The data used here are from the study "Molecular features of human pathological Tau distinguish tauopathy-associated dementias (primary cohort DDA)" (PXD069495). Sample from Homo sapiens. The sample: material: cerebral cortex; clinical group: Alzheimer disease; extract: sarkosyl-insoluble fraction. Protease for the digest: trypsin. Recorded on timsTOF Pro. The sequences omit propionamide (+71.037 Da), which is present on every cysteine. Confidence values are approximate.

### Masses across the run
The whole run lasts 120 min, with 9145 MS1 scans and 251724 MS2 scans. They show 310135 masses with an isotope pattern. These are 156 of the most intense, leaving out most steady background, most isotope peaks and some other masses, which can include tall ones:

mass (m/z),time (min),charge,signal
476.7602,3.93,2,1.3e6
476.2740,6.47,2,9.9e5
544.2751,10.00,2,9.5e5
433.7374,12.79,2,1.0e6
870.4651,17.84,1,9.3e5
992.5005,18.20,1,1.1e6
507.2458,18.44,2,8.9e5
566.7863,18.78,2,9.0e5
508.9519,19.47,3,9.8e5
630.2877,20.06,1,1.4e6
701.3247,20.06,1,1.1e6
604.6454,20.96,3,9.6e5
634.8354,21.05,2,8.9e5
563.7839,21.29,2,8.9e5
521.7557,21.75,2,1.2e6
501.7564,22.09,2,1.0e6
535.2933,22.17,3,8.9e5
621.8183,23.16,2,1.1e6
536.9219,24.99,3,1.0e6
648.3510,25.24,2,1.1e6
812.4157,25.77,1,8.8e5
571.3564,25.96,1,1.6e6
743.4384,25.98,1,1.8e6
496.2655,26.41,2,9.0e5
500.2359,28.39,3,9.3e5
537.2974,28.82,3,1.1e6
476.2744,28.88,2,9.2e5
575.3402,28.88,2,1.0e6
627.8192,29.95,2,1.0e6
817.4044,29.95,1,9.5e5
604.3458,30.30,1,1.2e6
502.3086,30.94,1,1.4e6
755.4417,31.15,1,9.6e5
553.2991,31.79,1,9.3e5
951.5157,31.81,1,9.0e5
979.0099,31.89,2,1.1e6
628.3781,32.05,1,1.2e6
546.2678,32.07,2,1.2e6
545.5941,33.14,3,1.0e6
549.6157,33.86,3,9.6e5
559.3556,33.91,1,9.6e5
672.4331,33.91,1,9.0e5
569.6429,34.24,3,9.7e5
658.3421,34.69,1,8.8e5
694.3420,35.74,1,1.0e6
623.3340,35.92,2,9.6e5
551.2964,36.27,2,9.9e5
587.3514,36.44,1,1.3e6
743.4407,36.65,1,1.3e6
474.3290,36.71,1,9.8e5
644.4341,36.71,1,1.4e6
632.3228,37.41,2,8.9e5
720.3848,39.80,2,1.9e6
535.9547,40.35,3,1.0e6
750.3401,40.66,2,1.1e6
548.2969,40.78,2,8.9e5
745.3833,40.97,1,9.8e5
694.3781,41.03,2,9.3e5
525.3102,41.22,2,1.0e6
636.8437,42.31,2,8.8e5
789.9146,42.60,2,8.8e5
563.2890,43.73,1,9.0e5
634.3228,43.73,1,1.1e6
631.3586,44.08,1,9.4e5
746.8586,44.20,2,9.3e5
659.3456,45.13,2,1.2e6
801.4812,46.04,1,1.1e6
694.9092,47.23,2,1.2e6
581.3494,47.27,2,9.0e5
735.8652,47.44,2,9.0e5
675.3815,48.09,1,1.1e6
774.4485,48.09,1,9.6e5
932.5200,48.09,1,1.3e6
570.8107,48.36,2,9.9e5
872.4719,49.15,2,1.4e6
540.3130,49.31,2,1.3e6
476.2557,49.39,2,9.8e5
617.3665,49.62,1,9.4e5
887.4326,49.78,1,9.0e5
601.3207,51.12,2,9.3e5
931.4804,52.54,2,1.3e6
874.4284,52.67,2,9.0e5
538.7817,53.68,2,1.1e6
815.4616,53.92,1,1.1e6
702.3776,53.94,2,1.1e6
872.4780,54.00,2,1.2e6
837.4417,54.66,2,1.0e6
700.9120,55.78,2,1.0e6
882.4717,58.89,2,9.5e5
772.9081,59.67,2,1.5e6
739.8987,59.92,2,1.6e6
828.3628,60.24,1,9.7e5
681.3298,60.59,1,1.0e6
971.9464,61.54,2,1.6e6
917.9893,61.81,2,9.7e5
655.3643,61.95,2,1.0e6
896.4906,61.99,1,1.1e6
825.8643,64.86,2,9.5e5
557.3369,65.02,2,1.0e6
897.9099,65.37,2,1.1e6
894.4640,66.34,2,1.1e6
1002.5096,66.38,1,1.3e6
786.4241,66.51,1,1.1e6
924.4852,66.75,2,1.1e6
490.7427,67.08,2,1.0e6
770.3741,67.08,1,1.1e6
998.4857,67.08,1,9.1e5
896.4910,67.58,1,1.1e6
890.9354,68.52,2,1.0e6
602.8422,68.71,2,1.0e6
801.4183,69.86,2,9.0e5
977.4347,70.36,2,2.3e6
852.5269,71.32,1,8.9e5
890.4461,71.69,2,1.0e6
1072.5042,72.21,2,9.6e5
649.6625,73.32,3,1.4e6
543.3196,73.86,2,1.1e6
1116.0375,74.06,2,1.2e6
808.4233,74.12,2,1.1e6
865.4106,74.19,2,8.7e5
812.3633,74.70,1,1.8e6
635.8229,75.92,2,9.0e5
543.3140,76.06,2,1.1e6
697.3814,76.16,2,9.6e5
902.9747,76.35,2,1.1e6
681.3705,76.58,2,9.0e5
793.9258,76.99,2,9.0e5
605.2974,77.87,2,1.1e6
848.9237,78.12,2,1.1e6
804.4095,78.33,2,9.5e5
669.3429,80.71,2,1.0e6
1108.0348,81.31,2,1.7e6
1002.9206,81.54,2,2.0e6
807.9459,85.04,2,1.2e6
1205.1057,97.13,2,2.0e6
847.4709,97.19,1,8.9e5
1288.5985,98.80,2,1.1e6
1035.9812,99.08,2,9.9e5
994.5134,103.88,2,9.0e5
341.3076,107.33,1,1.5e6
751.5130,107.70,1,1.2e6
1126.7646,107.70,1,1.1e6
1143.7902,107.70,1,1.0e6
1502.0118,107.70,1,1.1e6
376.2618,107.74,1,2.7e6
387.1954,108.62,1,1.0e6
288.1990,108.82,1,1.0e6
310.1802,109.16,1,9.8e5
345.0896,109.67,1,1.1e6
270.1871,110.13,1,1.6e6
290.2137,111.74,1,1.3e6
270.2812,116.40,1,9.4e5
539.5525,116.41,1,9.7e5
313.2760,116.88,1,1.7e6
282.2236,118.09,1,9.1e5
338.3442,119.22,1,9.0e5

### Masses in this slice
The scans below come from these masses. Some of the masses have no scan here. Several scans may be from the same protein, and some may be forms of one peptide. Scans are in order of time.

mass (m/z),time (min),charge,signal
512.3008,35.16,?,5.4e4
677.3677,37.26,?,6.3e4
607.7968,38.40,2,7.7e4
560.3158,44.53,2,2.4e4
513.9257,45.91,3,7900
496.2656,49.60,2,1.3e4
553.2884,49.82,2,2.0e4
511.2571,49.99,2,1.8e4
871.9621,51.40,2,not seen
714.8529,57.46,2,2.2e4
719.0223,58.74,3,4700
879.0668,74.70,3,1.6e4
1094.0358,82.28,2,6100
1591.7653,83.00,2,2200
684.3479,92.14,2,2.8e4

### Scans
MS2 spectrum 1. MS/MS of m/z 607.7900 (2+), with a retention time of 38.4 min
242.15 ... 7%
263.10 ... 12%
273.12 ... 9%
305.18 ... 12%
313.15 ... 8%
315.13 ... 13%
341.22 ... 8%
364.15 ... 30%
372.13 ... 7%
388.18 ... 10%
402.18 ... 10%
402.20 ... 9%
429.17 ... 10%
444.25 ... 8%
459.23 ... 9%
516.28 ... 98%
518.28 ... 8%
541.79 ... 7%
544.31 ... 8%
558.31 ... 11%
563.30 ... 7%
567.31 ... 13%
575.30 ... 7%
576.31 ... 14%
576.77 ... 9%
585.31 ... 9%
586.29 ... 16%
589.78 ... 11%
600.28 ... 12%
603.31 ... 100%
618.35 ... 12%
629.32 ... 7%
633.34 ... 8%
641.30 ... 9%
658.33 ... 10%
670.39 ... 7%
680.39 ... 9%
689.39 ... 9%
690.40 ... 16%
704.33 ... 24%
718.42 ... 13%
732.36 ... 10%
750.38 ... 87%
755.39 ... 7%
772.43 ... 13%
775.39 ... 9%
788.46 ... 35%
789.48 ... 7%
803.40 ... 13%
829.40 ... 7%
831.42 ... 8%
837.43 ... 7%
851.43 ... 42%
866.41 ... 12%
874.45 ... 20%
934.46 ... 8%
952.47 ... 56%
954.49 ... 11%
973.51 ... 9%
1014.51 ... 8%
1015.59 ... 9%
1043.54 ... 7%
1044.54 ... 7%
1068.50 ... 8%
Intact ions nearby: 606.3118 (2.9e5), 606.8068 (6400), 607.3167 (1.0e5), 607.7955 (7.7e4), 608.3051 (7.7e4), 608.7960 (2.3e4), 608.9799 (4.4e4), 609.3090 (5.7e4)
Proposed peptide: FDTTFSPNTGK
P(correct): 0.99
From: Non-selective voltage-gated ion channel VDAC2 (VDAC2, P45880)
Fragment matches: {"y6": 603.31, "y5": 516.28, "y7": 750.38, "y9": 952.47, "y8": 851.43, "b3": 364.15, "y6-NH3": 586.29, "b2": 263.10, "y3": 305.18, "y7-H2O": 732.36, "y4-NH3": 402.20, "y6-H2O": 585.31, "y9-H2O": 934.46, "PNT internal": 313.15}

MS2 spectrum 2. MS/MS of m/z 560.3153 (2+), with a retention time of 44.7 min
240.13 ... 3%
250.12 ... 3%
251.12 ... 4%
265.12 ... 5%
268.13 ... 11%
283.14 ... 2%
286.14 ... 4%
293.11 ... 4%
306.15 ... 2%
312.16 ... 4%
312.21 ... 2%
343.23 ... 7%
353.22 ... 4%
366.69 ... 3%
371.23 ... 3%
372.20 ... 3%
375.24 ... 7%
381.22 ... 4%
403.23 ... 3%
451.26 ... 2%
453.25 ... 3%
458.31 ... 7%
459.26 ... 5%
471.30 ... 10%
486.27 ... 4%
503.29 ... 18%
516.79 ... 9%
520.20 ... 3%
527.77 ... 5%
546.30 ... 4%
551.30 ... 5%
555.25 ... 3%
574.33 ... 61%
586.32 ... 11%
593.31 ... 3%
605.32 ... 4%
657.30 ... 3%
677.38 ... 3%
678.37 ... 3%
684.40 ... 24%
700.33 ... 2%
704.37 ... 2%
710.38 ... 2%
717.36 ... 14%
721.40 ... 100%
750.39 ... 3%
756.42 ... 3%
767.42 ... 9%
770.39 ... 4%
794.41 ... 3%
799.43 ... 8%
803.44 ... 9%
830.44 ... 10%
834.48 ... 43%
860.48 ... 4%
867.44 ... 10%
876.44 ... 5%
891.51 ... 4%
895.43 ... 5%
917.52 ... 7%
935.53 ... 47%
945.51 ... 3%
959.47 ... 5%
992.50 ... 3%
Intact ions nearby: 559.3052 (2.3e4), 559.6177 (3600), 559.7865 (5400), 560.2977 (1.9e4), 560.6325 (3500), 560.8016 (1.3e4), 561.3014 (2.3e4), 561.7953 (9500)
Proposed peptide: SPTLFAQTVR
P(correct): 0.99
From: Ubiquitin conjugation factor E4 A (UBE4A, Q14139)
Fragment matches: {"y6": 721.40, "y5": 574.33, "y8": 935.53, "y7": 834.48, "y4": 503.29, "b3-H2O": 268.13, "y9²⁺": 516.79, "y8-H2O": 917.52, "y3": 375.24, "y8-H2O²⁺": 459.26, "precursor-H2O²⁺": 551.30, "b3": 286.14, "b4-H2O": 381.22, "b5": 546.30, "y4-NH3": 486.27, "b9": 945.51, "y6-NH3": 704.37}

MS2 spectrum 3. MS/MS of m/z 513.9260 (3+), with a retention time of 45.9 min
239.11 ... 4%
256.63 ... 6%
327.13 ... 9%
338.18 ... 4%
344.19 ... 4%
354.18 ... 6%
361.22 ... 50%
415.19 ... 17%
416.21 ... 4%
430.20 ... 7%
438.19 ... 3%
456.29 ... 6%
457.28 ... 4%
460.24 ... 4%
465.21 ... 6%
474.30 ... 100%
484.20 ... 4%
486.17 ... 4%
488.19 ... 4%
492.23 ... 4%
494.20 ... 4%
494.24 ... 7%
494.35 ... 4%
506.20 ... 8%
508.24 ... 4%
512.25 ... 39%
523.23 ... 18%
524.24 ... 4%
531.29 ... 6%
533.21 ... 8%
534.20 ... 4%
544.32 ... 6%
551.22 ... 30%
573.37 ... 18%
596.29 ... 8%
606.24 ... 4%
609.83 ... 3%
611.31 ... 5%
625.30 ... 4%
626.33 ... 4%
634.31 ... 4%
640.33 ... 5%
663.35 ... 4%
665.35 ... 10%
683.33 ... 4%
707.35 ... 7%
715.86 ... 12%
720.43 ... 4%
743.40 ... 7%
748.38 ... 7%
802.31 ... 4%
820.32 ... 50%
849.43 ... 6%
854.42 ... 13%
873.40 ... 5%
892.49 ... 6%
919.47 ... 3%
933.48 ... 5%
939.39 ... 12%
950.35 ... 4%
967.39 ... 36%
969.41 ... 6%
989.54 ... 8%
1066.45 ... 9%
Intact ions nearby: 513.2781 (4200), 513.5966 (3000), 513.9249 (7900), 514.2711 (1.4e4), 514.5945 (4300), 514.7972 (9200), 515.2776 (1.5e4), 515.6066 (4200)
Proposed peptide: (-18.01)-ESQSHPGDFVLSVR
P(correct): 0.65
From: Tyrosine-protein phosphatase non-receptor type 11 (PTPN11, Q06124), if the peptide is right
Fragment matches: {"y4": 474.30, "y3": 361.22, "b8": 820.32, "b9": 967.39, "b5": 551.22, "y5": 573.37, "a5": 523.23, "a9": 939.39, "b10": 1066.45, "b3": 327.13, "b5-H2O": 533.21, "y9": 989.54, "y8": 892.49, "y4-H2O": 456.29, "b5-NH3": 534.20, "b9²⁺": 484.20, "b13²⁺": 683.33, "y4-NH3": 457.28, "b8-H2O": 802.31, "precursor-NH3³⁺": 508.24, "y3-NH3": 344.19, "y6": 720.43}

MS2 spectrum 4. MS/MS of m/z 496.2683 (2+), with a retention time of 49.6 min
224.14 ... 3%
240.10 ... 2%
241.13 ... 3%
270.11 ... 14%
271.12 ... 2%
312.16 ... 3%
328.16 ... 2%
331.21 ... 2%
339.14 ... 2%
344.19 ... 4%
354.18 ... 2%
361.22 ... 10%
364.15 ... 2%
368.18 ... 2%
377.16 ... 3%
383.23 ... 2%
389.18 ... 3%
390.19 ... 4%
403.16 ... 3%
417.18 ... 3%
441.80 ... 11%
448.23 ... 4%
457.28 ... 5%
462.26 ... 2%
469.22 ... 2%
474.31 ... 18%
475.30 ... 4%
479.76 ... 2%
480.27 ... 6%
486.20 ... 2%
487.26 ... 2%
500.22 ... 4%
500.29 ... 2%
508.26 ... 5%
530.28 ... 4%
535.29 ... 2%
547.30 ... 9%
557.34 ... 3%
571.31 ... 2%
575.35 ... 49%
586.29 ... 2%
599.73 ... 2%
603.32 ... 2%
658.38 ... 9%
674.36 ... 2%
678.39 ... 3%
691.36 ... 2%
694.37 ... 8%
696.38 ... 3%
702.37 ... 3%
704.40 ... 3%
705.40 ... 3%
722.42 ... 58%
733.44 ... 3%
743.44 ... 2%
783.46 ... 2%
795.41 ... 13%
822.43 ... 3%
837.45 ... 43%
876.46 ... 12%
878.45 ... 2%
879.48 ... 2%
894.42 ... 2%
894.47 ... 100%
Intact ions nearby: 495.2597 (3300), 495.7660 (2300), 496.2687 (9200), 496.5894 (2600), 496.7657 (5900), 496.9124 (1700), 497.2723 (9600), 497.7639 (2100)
Proposed peptide: PGDFTLSVR
P(correct): 0.99
From: Tyrosine-protein phosphatase non-receptor type 11 (PTPN11, Q06124)
Fragment matches: {"y8": 894.47, "y6": 722.42, "y5": 575.35, "y7": 837.45, "y4": 474.31, "b3": 270.11, "y8-H2O": 876.46, "y3": 361.22, "y4-NH3": 457.28, "b5-H2O": 500.22, "y3-NH3": 344.19, "b4": 417.18, "a4": 389.18, "y6-NH3": 705.40, "y5-H2O": 557.34, "y6-H2O": 704.40, "precursor-H2O²⁺": 487.26, "DFT internal": 364.15}

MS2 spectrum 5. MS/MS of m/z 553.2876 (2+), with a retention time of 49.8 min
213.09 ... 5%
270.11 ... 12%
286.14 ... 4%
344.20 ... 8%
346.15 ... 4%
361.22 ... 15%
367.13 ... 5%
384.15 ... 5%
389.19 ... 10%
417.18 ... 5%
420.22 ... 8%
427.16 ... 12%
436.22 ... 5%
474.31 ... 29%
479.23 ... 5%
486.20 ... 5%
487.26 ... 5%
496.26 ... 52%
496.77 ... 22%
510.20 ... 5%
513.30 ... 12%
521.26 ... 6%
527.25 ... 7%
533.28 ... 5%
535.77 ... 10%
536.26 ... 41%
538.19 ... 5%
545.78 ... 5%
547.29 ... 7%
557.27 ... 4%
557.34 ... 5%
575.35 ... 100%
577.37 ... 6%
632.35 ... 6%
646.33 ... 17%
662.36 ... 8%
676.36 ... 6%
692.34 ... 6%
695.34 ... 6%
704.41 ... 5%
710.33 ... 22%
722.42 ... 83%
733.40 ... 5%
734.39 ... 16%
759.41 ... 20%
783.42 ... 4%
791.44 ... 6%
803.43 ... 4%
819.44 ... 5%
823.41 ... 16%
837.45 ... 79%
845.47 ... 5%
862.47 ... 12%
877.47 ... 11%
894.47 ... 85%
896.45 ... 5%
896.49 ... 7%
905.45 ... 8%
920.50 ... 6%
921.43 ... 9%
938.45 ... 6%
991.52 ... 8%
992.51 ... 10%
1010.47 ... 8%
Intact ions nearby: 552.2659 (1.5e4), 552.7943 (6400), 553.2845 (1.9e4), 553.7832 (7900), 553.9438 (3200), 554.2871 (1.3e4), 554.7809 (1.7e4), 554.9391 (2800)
Against scan 4, the neutral mass is about 114.04 Da heavier. Shared peaks include that scan's y3, y4, y5, y6, y7 and y8. Shifted by that mass: scan 4's b3 to 384.15 (b4 here).
Proposed peptide: NPGDFTLSVR
P(correct): 0.99
From: Tyrosine-protein phosphatase non-receptor type 11 (PTPN11, Q06124)
Fragment matches: {"y5": 575.35, "y8": 894.47, "y6": 722.42, "y7": 837.45, "y9²⁺": 496.26, "y4": 474.31, "y3": 361.22, "PGD internal": 270.11, "y9": 991.52, "y5-H2O": 557.34, "PGDF internal": 417.18, "y7-H2O": 819.44, "y6-H2O": 704.41, "b4": 384.15, "y9-H2O²⁺": 487.26}

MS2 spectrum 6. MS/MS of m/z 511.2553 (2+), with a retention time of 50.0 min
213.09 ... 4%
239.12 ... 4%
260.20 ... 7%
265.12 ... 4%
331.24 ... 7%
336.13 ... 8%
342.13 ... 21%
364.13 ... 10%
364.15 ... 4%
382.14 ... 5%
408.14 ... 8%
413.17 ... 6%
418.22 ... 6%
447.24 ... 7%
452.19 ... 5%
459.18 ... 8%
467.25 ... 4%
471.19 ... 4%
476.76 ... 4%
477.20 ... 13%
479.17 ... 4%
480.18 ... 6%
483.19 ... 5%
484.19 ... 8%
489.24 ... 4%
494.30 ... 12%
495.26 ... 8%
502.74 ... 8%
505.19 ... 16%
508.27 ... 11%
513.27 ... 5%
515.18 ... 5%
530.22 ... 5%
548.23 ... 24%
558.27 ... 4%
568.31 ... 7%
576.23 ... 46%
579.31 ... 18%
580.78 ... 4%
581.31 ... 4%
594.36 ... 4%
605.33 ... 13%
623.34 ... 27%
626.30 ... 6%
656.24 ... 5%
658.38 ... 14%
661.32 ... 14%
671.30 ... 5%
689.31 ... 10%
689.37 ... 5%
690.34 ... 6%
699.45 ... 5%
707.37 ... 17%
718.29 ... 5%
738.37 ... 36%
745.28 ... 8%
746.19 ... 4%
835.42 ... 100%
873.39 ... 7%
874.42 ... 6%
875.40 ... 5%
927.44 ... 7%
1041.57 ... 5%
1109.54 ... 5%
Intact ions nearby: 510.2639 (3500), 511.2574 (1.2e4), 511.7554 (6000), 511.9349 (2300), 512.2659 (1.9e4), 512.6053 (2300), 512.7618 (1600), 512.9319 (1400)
Proposed peptide: WPDEYALK
P(correct): 0.99
From: Tyrosine-protein phosphatase non-receptor type 11 (PTPN11, Q06124)
Fragment matches: {"y7": 835.42, "PDEYA internal": 576.23, "y6": 738.37, "y5": 623.34, "PDE internal": 342.13, "PDEY internal": 505.19, "y5-H2O": 605.33, "y4": 494.30, "precursor-NH3²⁺": 502.74, "y3": 331.24, "y2": 260.20, "y7²⁺": 418.22, "b7": 875.40, "EYA internal": 364.15}

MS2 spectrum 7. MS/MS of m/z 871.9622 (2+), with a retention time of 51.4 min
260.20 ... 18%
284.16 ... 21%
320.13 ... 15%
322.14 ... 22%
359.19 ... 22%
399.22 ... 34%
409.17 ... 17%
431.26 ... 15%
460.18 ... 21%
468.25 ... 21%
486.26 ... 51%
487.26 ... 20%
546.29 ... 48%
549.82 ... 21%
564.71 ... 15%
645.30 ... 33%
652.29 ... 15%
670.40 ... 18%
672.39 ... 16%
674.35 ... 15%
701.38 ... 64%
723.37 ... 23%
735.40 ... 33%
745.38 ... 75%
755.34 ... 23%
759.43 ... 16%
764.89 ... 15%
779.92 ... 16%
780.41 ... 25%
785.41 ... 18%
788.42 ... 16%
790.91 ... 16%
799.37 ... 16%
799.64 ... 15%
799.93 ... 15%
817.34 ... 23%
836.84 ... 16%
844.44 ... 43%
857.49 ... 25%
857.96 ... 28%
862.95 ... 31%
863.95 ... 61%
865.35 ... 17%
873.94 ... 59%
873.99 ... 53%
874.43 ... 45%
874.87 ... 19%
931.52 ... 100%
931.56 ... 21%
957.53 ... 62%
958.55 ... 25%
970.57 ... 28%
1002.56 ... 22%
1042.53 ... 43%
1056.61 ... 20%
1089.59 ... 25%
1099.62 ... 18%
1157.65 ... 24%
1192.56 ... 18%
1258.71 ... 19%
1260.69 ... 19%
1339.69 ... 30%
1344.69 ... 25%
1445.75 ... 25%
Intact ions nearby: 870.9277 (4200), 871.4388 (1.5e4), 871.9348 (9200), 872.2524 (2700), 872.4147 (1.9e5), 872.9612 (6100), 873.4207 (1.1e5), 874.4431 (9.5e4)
Proposed peptide: SPLTMDQIRPNTELK
P(correct): 0.99
From: Ubiquitin conjugation factor E4 A (UBE4A, Q14139)
Fragment matches: {"y6": 701.38, "b9": 1042.53, "b4": 399.22, "b6": 645.30, "precursor-H2O²⁺": 862.95, "y8": 970.57, "y11": 1344.69, "y12": 1445.75, "y13²⁺ M+1": 780.41, "y7": 857.49, "y12²⁺": 723.37, "b7-H2O": 755.34, "y9²⁺": 549.82, "y2": 260.20, "y13²⁺": 779.92}

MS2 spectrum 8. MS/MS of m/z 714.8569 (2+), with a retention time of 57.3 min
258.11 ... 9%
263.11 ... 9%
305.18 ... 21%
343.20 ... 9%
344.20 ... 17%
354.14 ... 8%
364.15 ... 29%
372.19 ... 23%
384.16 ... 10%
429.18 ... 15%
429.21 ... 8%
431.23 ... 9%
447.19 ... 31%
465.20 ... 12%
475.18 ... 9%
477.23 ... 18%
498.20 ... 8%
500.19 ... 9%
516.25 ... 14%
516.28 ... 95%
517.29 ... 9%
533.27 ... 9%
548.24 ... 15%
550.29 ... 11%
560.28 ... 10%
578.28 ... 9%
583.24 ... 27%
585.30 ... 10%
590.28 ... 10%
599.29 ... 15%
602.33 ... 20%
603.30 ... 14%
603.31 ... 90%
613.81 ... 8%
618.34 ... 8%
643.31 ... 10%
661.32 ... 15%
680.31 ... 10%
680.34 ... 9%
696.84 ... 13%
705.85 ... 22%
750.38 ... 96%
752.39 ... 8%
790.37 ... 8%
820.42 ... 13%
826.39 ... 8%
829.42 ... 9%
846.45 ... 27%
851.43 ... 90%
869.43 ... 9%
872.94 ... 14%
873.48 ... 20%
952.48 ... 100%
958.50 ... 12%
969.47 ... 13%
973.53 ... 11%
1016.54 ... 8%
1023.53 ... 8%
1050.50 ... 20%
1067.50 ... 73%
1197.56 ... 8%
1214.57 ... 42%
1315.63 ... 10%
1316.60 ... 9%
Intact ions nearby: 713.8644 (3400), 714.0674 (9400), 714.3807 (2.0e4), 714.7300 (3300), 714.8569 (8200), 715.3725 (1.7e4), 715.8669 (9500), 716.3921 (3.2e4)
Relative to scan 1, the neutral mass is about 214.13 Da heavier. Shared peaks include that scan's y3, y5, y6, y7, y8 and y9. Shifted by that mass: that scan's b2 to 477.23 (b4 here), b3 to 578.28 (b5 here).
Proposed peptide: LTFDTTFSPNTGK
P(correct): 0.99
From: Non-selective voltage-gated ion channel VDAC2 (VDAC2, P45880)
Fragment matches: {"y9": 952.48, "y7": 750.38, "y5": 516.28, "y6": 603.31, "y8": 851.43, "y10": 1067.50, "y11": 1214.57, "TFD internal": 364.15, "precursor-H2O²⁺": 705.85, "y3": 305.18, "b4": 477.23, "b3-H2O": 344.20, "b6-H2O": 661.32, "TFDT internal": 465.20, "a5": 550.29, "b5-H2O": 560.28, "y6-H2O": 585.30, "y12": 1315.63, "b5": 578.28, "y11-NH3": 1197.56, "b7": 826.39}

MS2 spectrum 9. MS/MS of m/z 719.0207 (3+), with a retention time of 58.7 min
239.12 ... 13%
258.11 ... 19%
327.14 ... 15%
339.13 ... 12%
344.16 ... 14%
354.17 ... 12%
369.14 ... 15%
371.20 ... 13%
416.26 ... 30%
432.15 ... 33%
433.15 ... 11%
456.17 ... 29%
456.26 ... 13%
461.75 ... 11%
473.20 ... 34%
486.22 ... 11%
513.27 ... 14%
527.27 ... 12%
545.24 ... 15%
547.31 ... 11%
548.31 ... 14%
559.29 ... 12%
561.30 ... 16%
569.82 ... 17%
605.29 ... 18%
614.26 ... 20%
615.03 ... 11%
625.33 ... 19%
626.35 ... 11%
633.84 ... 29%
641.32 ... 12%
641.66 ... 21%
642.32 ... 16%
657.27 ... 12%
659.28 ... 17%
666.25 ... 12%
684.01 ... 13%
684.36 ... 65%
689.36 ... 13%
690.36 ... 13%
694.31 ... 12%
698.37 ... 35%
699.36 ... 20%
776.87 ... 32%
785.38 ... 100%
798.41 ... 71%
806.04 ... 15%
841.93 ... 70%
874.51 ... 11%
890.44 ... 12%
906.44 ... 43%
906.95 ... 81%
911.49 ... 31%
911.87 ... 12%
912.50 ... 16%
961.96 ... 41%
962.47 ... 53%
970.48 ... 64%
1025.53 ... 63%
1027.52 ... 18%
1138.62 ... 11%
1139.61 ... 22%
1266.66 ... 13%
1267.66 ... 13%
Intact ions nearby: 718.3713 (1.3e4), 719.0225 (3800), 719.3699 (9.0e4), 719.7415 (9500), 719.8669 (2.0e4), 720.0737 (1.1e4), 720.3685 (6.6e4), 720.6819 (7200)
Proposed peptide: SQQEICEQLNINHMIQR
P(correct): 0.99
From: Ubiquitin conjugation factor E4 A (UBE4A, Q14139)
Fragment matches: {"y12²⁺": 785.38, "y14²⁺ M+1": 906.95, "y6": 798.41, "y13²⁺": 841.93, "y5": 684.36, "y15²⁺": 970.48, "y8": 1025.53, "y15-NH3²⁺ M+1": 962.47, "y14²⁺": 906.44, "y15-NH3²⁺": 961.96, "y11²⁺": 698.37, "b4": 473.20, "CEQ internal": 432.15, "y12-NH3²⁺": 776.87, "y7": 911.49, "y3": 416.26, "b4-NH3": 456.17, "y10²⁺": 633.84, "y10-NH3²⁺": 625.33, "QE internal": 258.11, "y9²⁺": 569.82, "y9-NH3²⁺": 561.30, "b3-NH3": 327.14, "QEIC internal": 545.24, "y8²⁺": 513.27, "b3": 344.16, "y10 M+1": 1267.66, "y11-H2O²⁺": 689.36, "y10": 1266.66, "QEI internal": 371.20, "y7²⁺": 456.26, "y4": 547.31, "y9": 1138.62}

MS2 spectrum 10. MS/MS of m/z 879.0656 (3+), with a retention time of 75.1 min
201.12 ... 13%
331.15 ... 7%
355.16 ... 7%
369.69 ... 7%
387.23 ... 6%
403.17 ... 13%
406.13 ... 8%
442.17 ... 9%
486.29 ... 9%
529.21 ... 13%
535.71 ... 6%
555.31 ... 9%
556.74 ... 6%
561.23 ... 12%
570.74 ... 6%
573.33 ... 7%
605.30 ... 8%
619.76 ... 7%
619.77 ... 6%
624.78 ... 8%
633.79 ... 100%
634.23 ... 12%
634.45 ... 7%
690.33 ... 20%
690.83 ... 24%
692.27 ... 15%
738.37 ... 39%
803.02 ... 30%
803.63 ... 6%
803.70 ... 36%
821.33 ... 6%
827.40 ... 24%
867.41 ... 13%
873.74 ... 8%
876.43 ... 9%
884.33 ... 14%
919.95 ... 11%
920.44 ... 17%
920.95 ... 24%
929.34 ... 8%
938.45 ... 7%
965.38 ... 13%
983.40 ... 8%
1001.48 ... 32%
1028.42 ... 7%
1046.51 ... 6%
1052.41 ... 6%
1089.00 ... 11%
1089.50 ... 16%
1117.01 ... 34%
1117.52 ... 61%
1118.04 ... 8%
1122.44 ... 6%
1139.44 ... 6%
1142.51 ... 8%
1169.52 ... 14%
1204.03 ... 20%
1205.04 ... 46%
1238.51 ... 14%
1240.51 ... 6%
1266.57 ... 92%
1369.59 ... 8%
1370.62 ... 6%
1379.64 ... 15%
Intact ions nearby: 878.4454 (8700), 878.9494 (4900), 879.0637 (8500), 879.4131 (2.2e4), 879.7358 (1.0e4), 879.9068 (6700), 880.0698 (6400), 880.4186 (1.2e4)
Proposed peptide: DLCGCYSVSSVLPGCAEPWNHGK
P(correct): 0.99
From: Immunoglobulin heavy constant alpha 1 (IGHA1, P01876)
Fragment matches: {"y11²⁺": 633.79, "y11": 1266.57, "y20²⁺ M+1": 1117.52, "y6": 738.37, "y20²⁺": 1117.01, "y18²⁺": 1001.48, "y21³⁺": 803.02, "y12²⁺": 690.33, "y21²⁺": 1204.03, "y8-H2O": 920.44, "y12": 1379.64, "b7": 884.33, "b11-H2O": 1238.51, "y10": 1169.52, "PGCAE internal": 529.21, "a2": 201.12, "y7": 867.41, "b3": 403.17, "b8-H2O": 965.38, "b5": 634.23, "y17²⁺": 919.95, "y16²⁺": 876.43, "b4-H2O": 442.17, "b8": 983.40, "y11-H2O²⁺": 624.78, "y6²⁺": 369.69, "y8": 938.45, "y9²⁺": 556.74, "b9-H2O": 1052.41, "b10-H2O": 1139.44}

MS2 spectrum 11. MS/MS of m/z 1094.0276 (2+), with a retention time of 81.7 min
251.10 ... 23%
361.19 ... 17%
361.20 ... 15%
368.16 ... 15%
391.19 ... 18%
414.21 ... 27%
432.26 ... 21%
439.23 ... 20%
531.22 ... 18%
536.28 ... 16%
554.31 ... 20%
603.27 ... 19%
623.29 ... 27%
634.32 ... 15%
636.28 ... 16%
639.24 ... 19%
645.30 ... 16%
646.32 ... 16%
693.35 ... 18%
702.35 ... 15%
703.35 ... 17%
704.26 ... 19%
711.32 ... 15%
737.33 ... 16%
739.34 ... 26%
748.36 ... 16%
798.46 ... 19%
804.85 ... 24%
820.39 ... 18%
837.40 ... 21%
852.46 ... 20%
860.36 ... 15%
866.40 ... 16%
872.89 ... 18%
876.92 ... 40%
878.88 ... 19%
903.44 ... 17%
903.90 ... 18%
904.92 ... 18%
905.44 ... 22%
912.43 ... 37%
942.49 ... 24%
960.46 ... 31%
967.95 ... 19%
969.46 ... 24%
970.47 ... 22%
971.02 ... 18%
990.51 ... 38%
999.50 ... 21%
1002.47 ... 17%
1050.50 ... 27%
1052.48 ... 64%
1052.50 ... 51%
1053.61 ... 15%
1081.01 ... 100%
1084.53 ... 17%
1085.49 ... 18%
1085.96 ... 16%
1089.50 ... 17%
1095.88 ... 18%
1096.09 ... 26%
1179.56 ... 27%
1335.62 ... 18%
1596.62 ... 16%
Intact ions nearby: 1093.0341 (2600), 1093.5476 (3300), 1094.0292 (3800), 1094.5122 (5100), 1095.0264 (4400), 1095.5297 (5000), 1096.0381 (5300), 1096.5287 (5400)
Proposed peptide: SYIATQGCLQNTVNDFWR
P(correct): 0.99
From: Tyrosine-protein phosphatase non-receptor type 11 (PTPN11, Q06124)
Fragment matches: {"y14²⁺": 876.92, "y15²⁺": 912.43, "y16-NH3²⁺": 960.46, "y9": 1179.56, "y17²⁺": 1050.50, "y4": 623.29, "b2": 251.10, "precursor-NH3²⁺": 1085.49, "y15-NH3²⁺": 903.90, "b7-H2O": 703.35, "y15-H2O²⁺": 903.44, "b6-H2O": 646.32, "y5": 737.33, "b5": 536.28, "y2": 361.20}

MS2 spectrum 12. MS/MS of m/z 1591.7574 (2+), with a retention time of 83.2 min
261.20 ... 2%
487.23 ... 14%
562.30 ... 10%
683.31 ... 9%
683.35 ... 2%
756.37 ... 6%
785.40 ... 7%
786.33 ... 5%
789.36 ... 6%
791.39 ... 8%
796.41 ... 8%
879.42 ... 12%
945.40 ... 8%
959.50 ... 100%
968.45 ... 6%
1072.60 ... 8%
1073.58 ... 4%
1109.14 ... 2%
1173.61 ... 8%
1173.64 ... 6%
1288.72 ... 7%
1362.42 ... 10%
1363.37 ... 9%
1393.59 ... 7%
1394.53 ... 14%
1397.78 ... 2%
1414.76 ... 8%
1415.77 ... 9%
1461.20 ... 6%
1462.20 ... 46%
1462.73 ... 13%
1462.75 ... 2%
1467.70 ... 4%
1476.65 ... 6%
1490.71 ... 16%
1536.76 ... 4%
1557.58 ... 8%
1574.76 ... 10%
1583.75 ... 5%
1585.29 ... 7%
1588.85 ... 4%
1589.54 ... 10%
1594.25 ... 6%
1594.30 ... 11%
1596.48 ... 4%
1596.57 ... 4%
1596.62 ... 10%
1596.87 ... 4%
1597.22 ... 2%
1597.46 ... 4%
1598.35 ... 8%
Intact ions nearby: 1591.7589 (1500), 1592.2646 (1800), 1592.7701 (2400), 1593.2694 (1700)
Proposed peptide: NFPPSQDASGDLYTTSSQLTLPATQCLAGK
P(correct): 0.90
From: Immunoglobulin heavy constant alpha 1 (IGHA1, P01876)
Fragment matches: {"y9": 959.50, "QCLA internal": 487.23, "y5": 562.30, "y13 M+1": 1415.77, "y10": 1072.60, "y13": 1414.76, "y7": 791.39, "y11": 1173.64, "b14-NH3": 1476.65, "y28²⁺": 1461.20, "b7": 786.33, "y15": 1588.85}

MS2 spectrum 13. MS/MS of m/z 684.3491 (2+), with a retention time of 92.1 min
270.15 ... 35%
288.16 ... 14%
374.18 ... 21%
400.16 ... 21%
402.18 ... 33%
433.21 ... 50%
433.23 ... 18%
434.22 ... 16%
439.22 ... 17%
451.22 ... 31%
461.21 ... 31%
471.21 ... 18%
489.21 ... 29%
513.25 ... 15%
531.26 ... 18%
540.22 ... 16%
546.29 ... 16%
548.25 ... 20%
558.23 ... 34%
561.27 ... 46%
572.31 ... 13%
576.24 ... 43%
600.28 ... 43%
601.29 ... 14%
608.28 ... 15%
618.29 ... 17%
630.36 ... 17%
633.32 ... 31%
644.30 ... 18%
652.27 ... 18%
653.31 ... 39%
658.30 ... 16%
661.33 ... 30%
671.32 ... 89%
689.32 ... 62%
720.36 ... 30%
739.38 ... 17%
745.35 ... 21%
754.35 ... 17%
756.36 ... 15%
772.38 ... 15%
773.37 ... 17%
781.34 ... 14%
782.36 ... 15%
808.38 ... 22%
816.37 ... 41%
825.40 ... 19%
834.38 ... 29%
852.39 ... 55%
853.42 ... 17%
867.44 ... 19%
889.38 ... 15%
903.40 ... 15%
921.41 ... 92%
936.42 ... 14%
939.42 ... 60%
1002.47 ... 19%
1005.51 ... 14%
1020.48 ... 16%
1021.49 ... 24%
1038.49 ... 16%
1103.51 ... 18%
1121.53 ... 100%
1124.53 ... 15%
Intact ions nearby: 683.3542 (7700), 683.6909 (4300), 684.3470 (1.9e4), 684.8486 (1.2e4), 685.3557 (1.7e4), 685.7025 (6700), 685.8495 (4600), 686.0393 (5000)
Proposed peptide: ASGWSSIYSVTIP
P(correct): 0.99
From: Isoform 4 of Septin-8 (SEPTIN8, Q92599-4)
Fragment matches: {"b11-H2O": 1121.53, "b9-H2O": 921.41, "b7-H2O": 671.32, "b7": 689.32, "b9": 939.42, "b8": 852.39, "b6": 576.24, "b6-H2O": 558.23, "b4": 402.18, "a5": 461.21, "a7": 661.33, "b5": 489.21, "b8-H2O": 834.38, "b10-H2O": 1020.48, "b10": 1038.49, "SSI internal": 288.16}

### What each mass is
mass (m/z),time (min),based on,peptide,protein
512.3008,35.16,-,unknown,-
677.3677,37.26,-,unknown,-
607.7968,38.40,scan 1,FDTTFSPNTGK,VDAC2
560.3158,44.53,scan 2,SPTLFAQTVR,UBE4A
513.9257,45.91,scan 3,(-18.01)-ESQSHPGDFVLSVR (uncertain),"PTPN11, if the peptide is right"
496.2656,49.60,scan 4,PGDFTLSVR,PTPN11
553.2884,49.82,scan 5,NPGDFTLSVR,PTPN11
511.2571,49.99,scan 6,WPDEYALK,PTPN11
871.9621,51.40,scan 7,SPLTMDQIRPNTELK,UBE4A
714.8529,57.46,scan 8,LTFDTTFSPNTGK,VDAC2
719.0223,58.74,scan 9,SQQEICEQLNINHMIQR,UBE4A
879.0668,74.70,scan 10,DLCGCYSVSSVLPGCAEPWNHGK,IGHA1
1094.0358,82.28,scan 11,SYIATQGCLQNTVNDFWR,PTPN11
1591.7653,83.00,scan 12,NFPPSQDASGDLYTTSSQLTLPATQCLAGK,IGHA1
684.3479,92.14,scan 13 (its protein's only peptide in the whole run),ASGWSSIYSVTIP,SEPTIN8 (rests on one peptide)

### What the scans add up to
- Scans 1 and 8: 2 peptides of Non-selective voltage-gated ion channel VDAC2 (VDAC2, P45880). These scans cover residues 108-120 of its 294 residues.
- Scans 2, 7 and 9: 3 peptides of Ubiquitin conjugation factor E4 A (UBE4A, Q14139). These scans cover residues 74-90, 940-949 and 1034-1048 of its 1066 residues.
- Scans 4, 5, 6 and 11: 4 peptides of Tyrosine-protein phosphatase non-receptor type 11 (PTPN11, Q06124). These scans cover residues 37-46, 326-343 and 371-378 of its 593 residues. Scan 3 may belong here too.
- Scans 10 and 12: 2 peptides of Immunoglobulin heavy constant alpha 1 (IGHA1, P01876). These scans cover residues 52-81 and 178-200 of its 398 residues.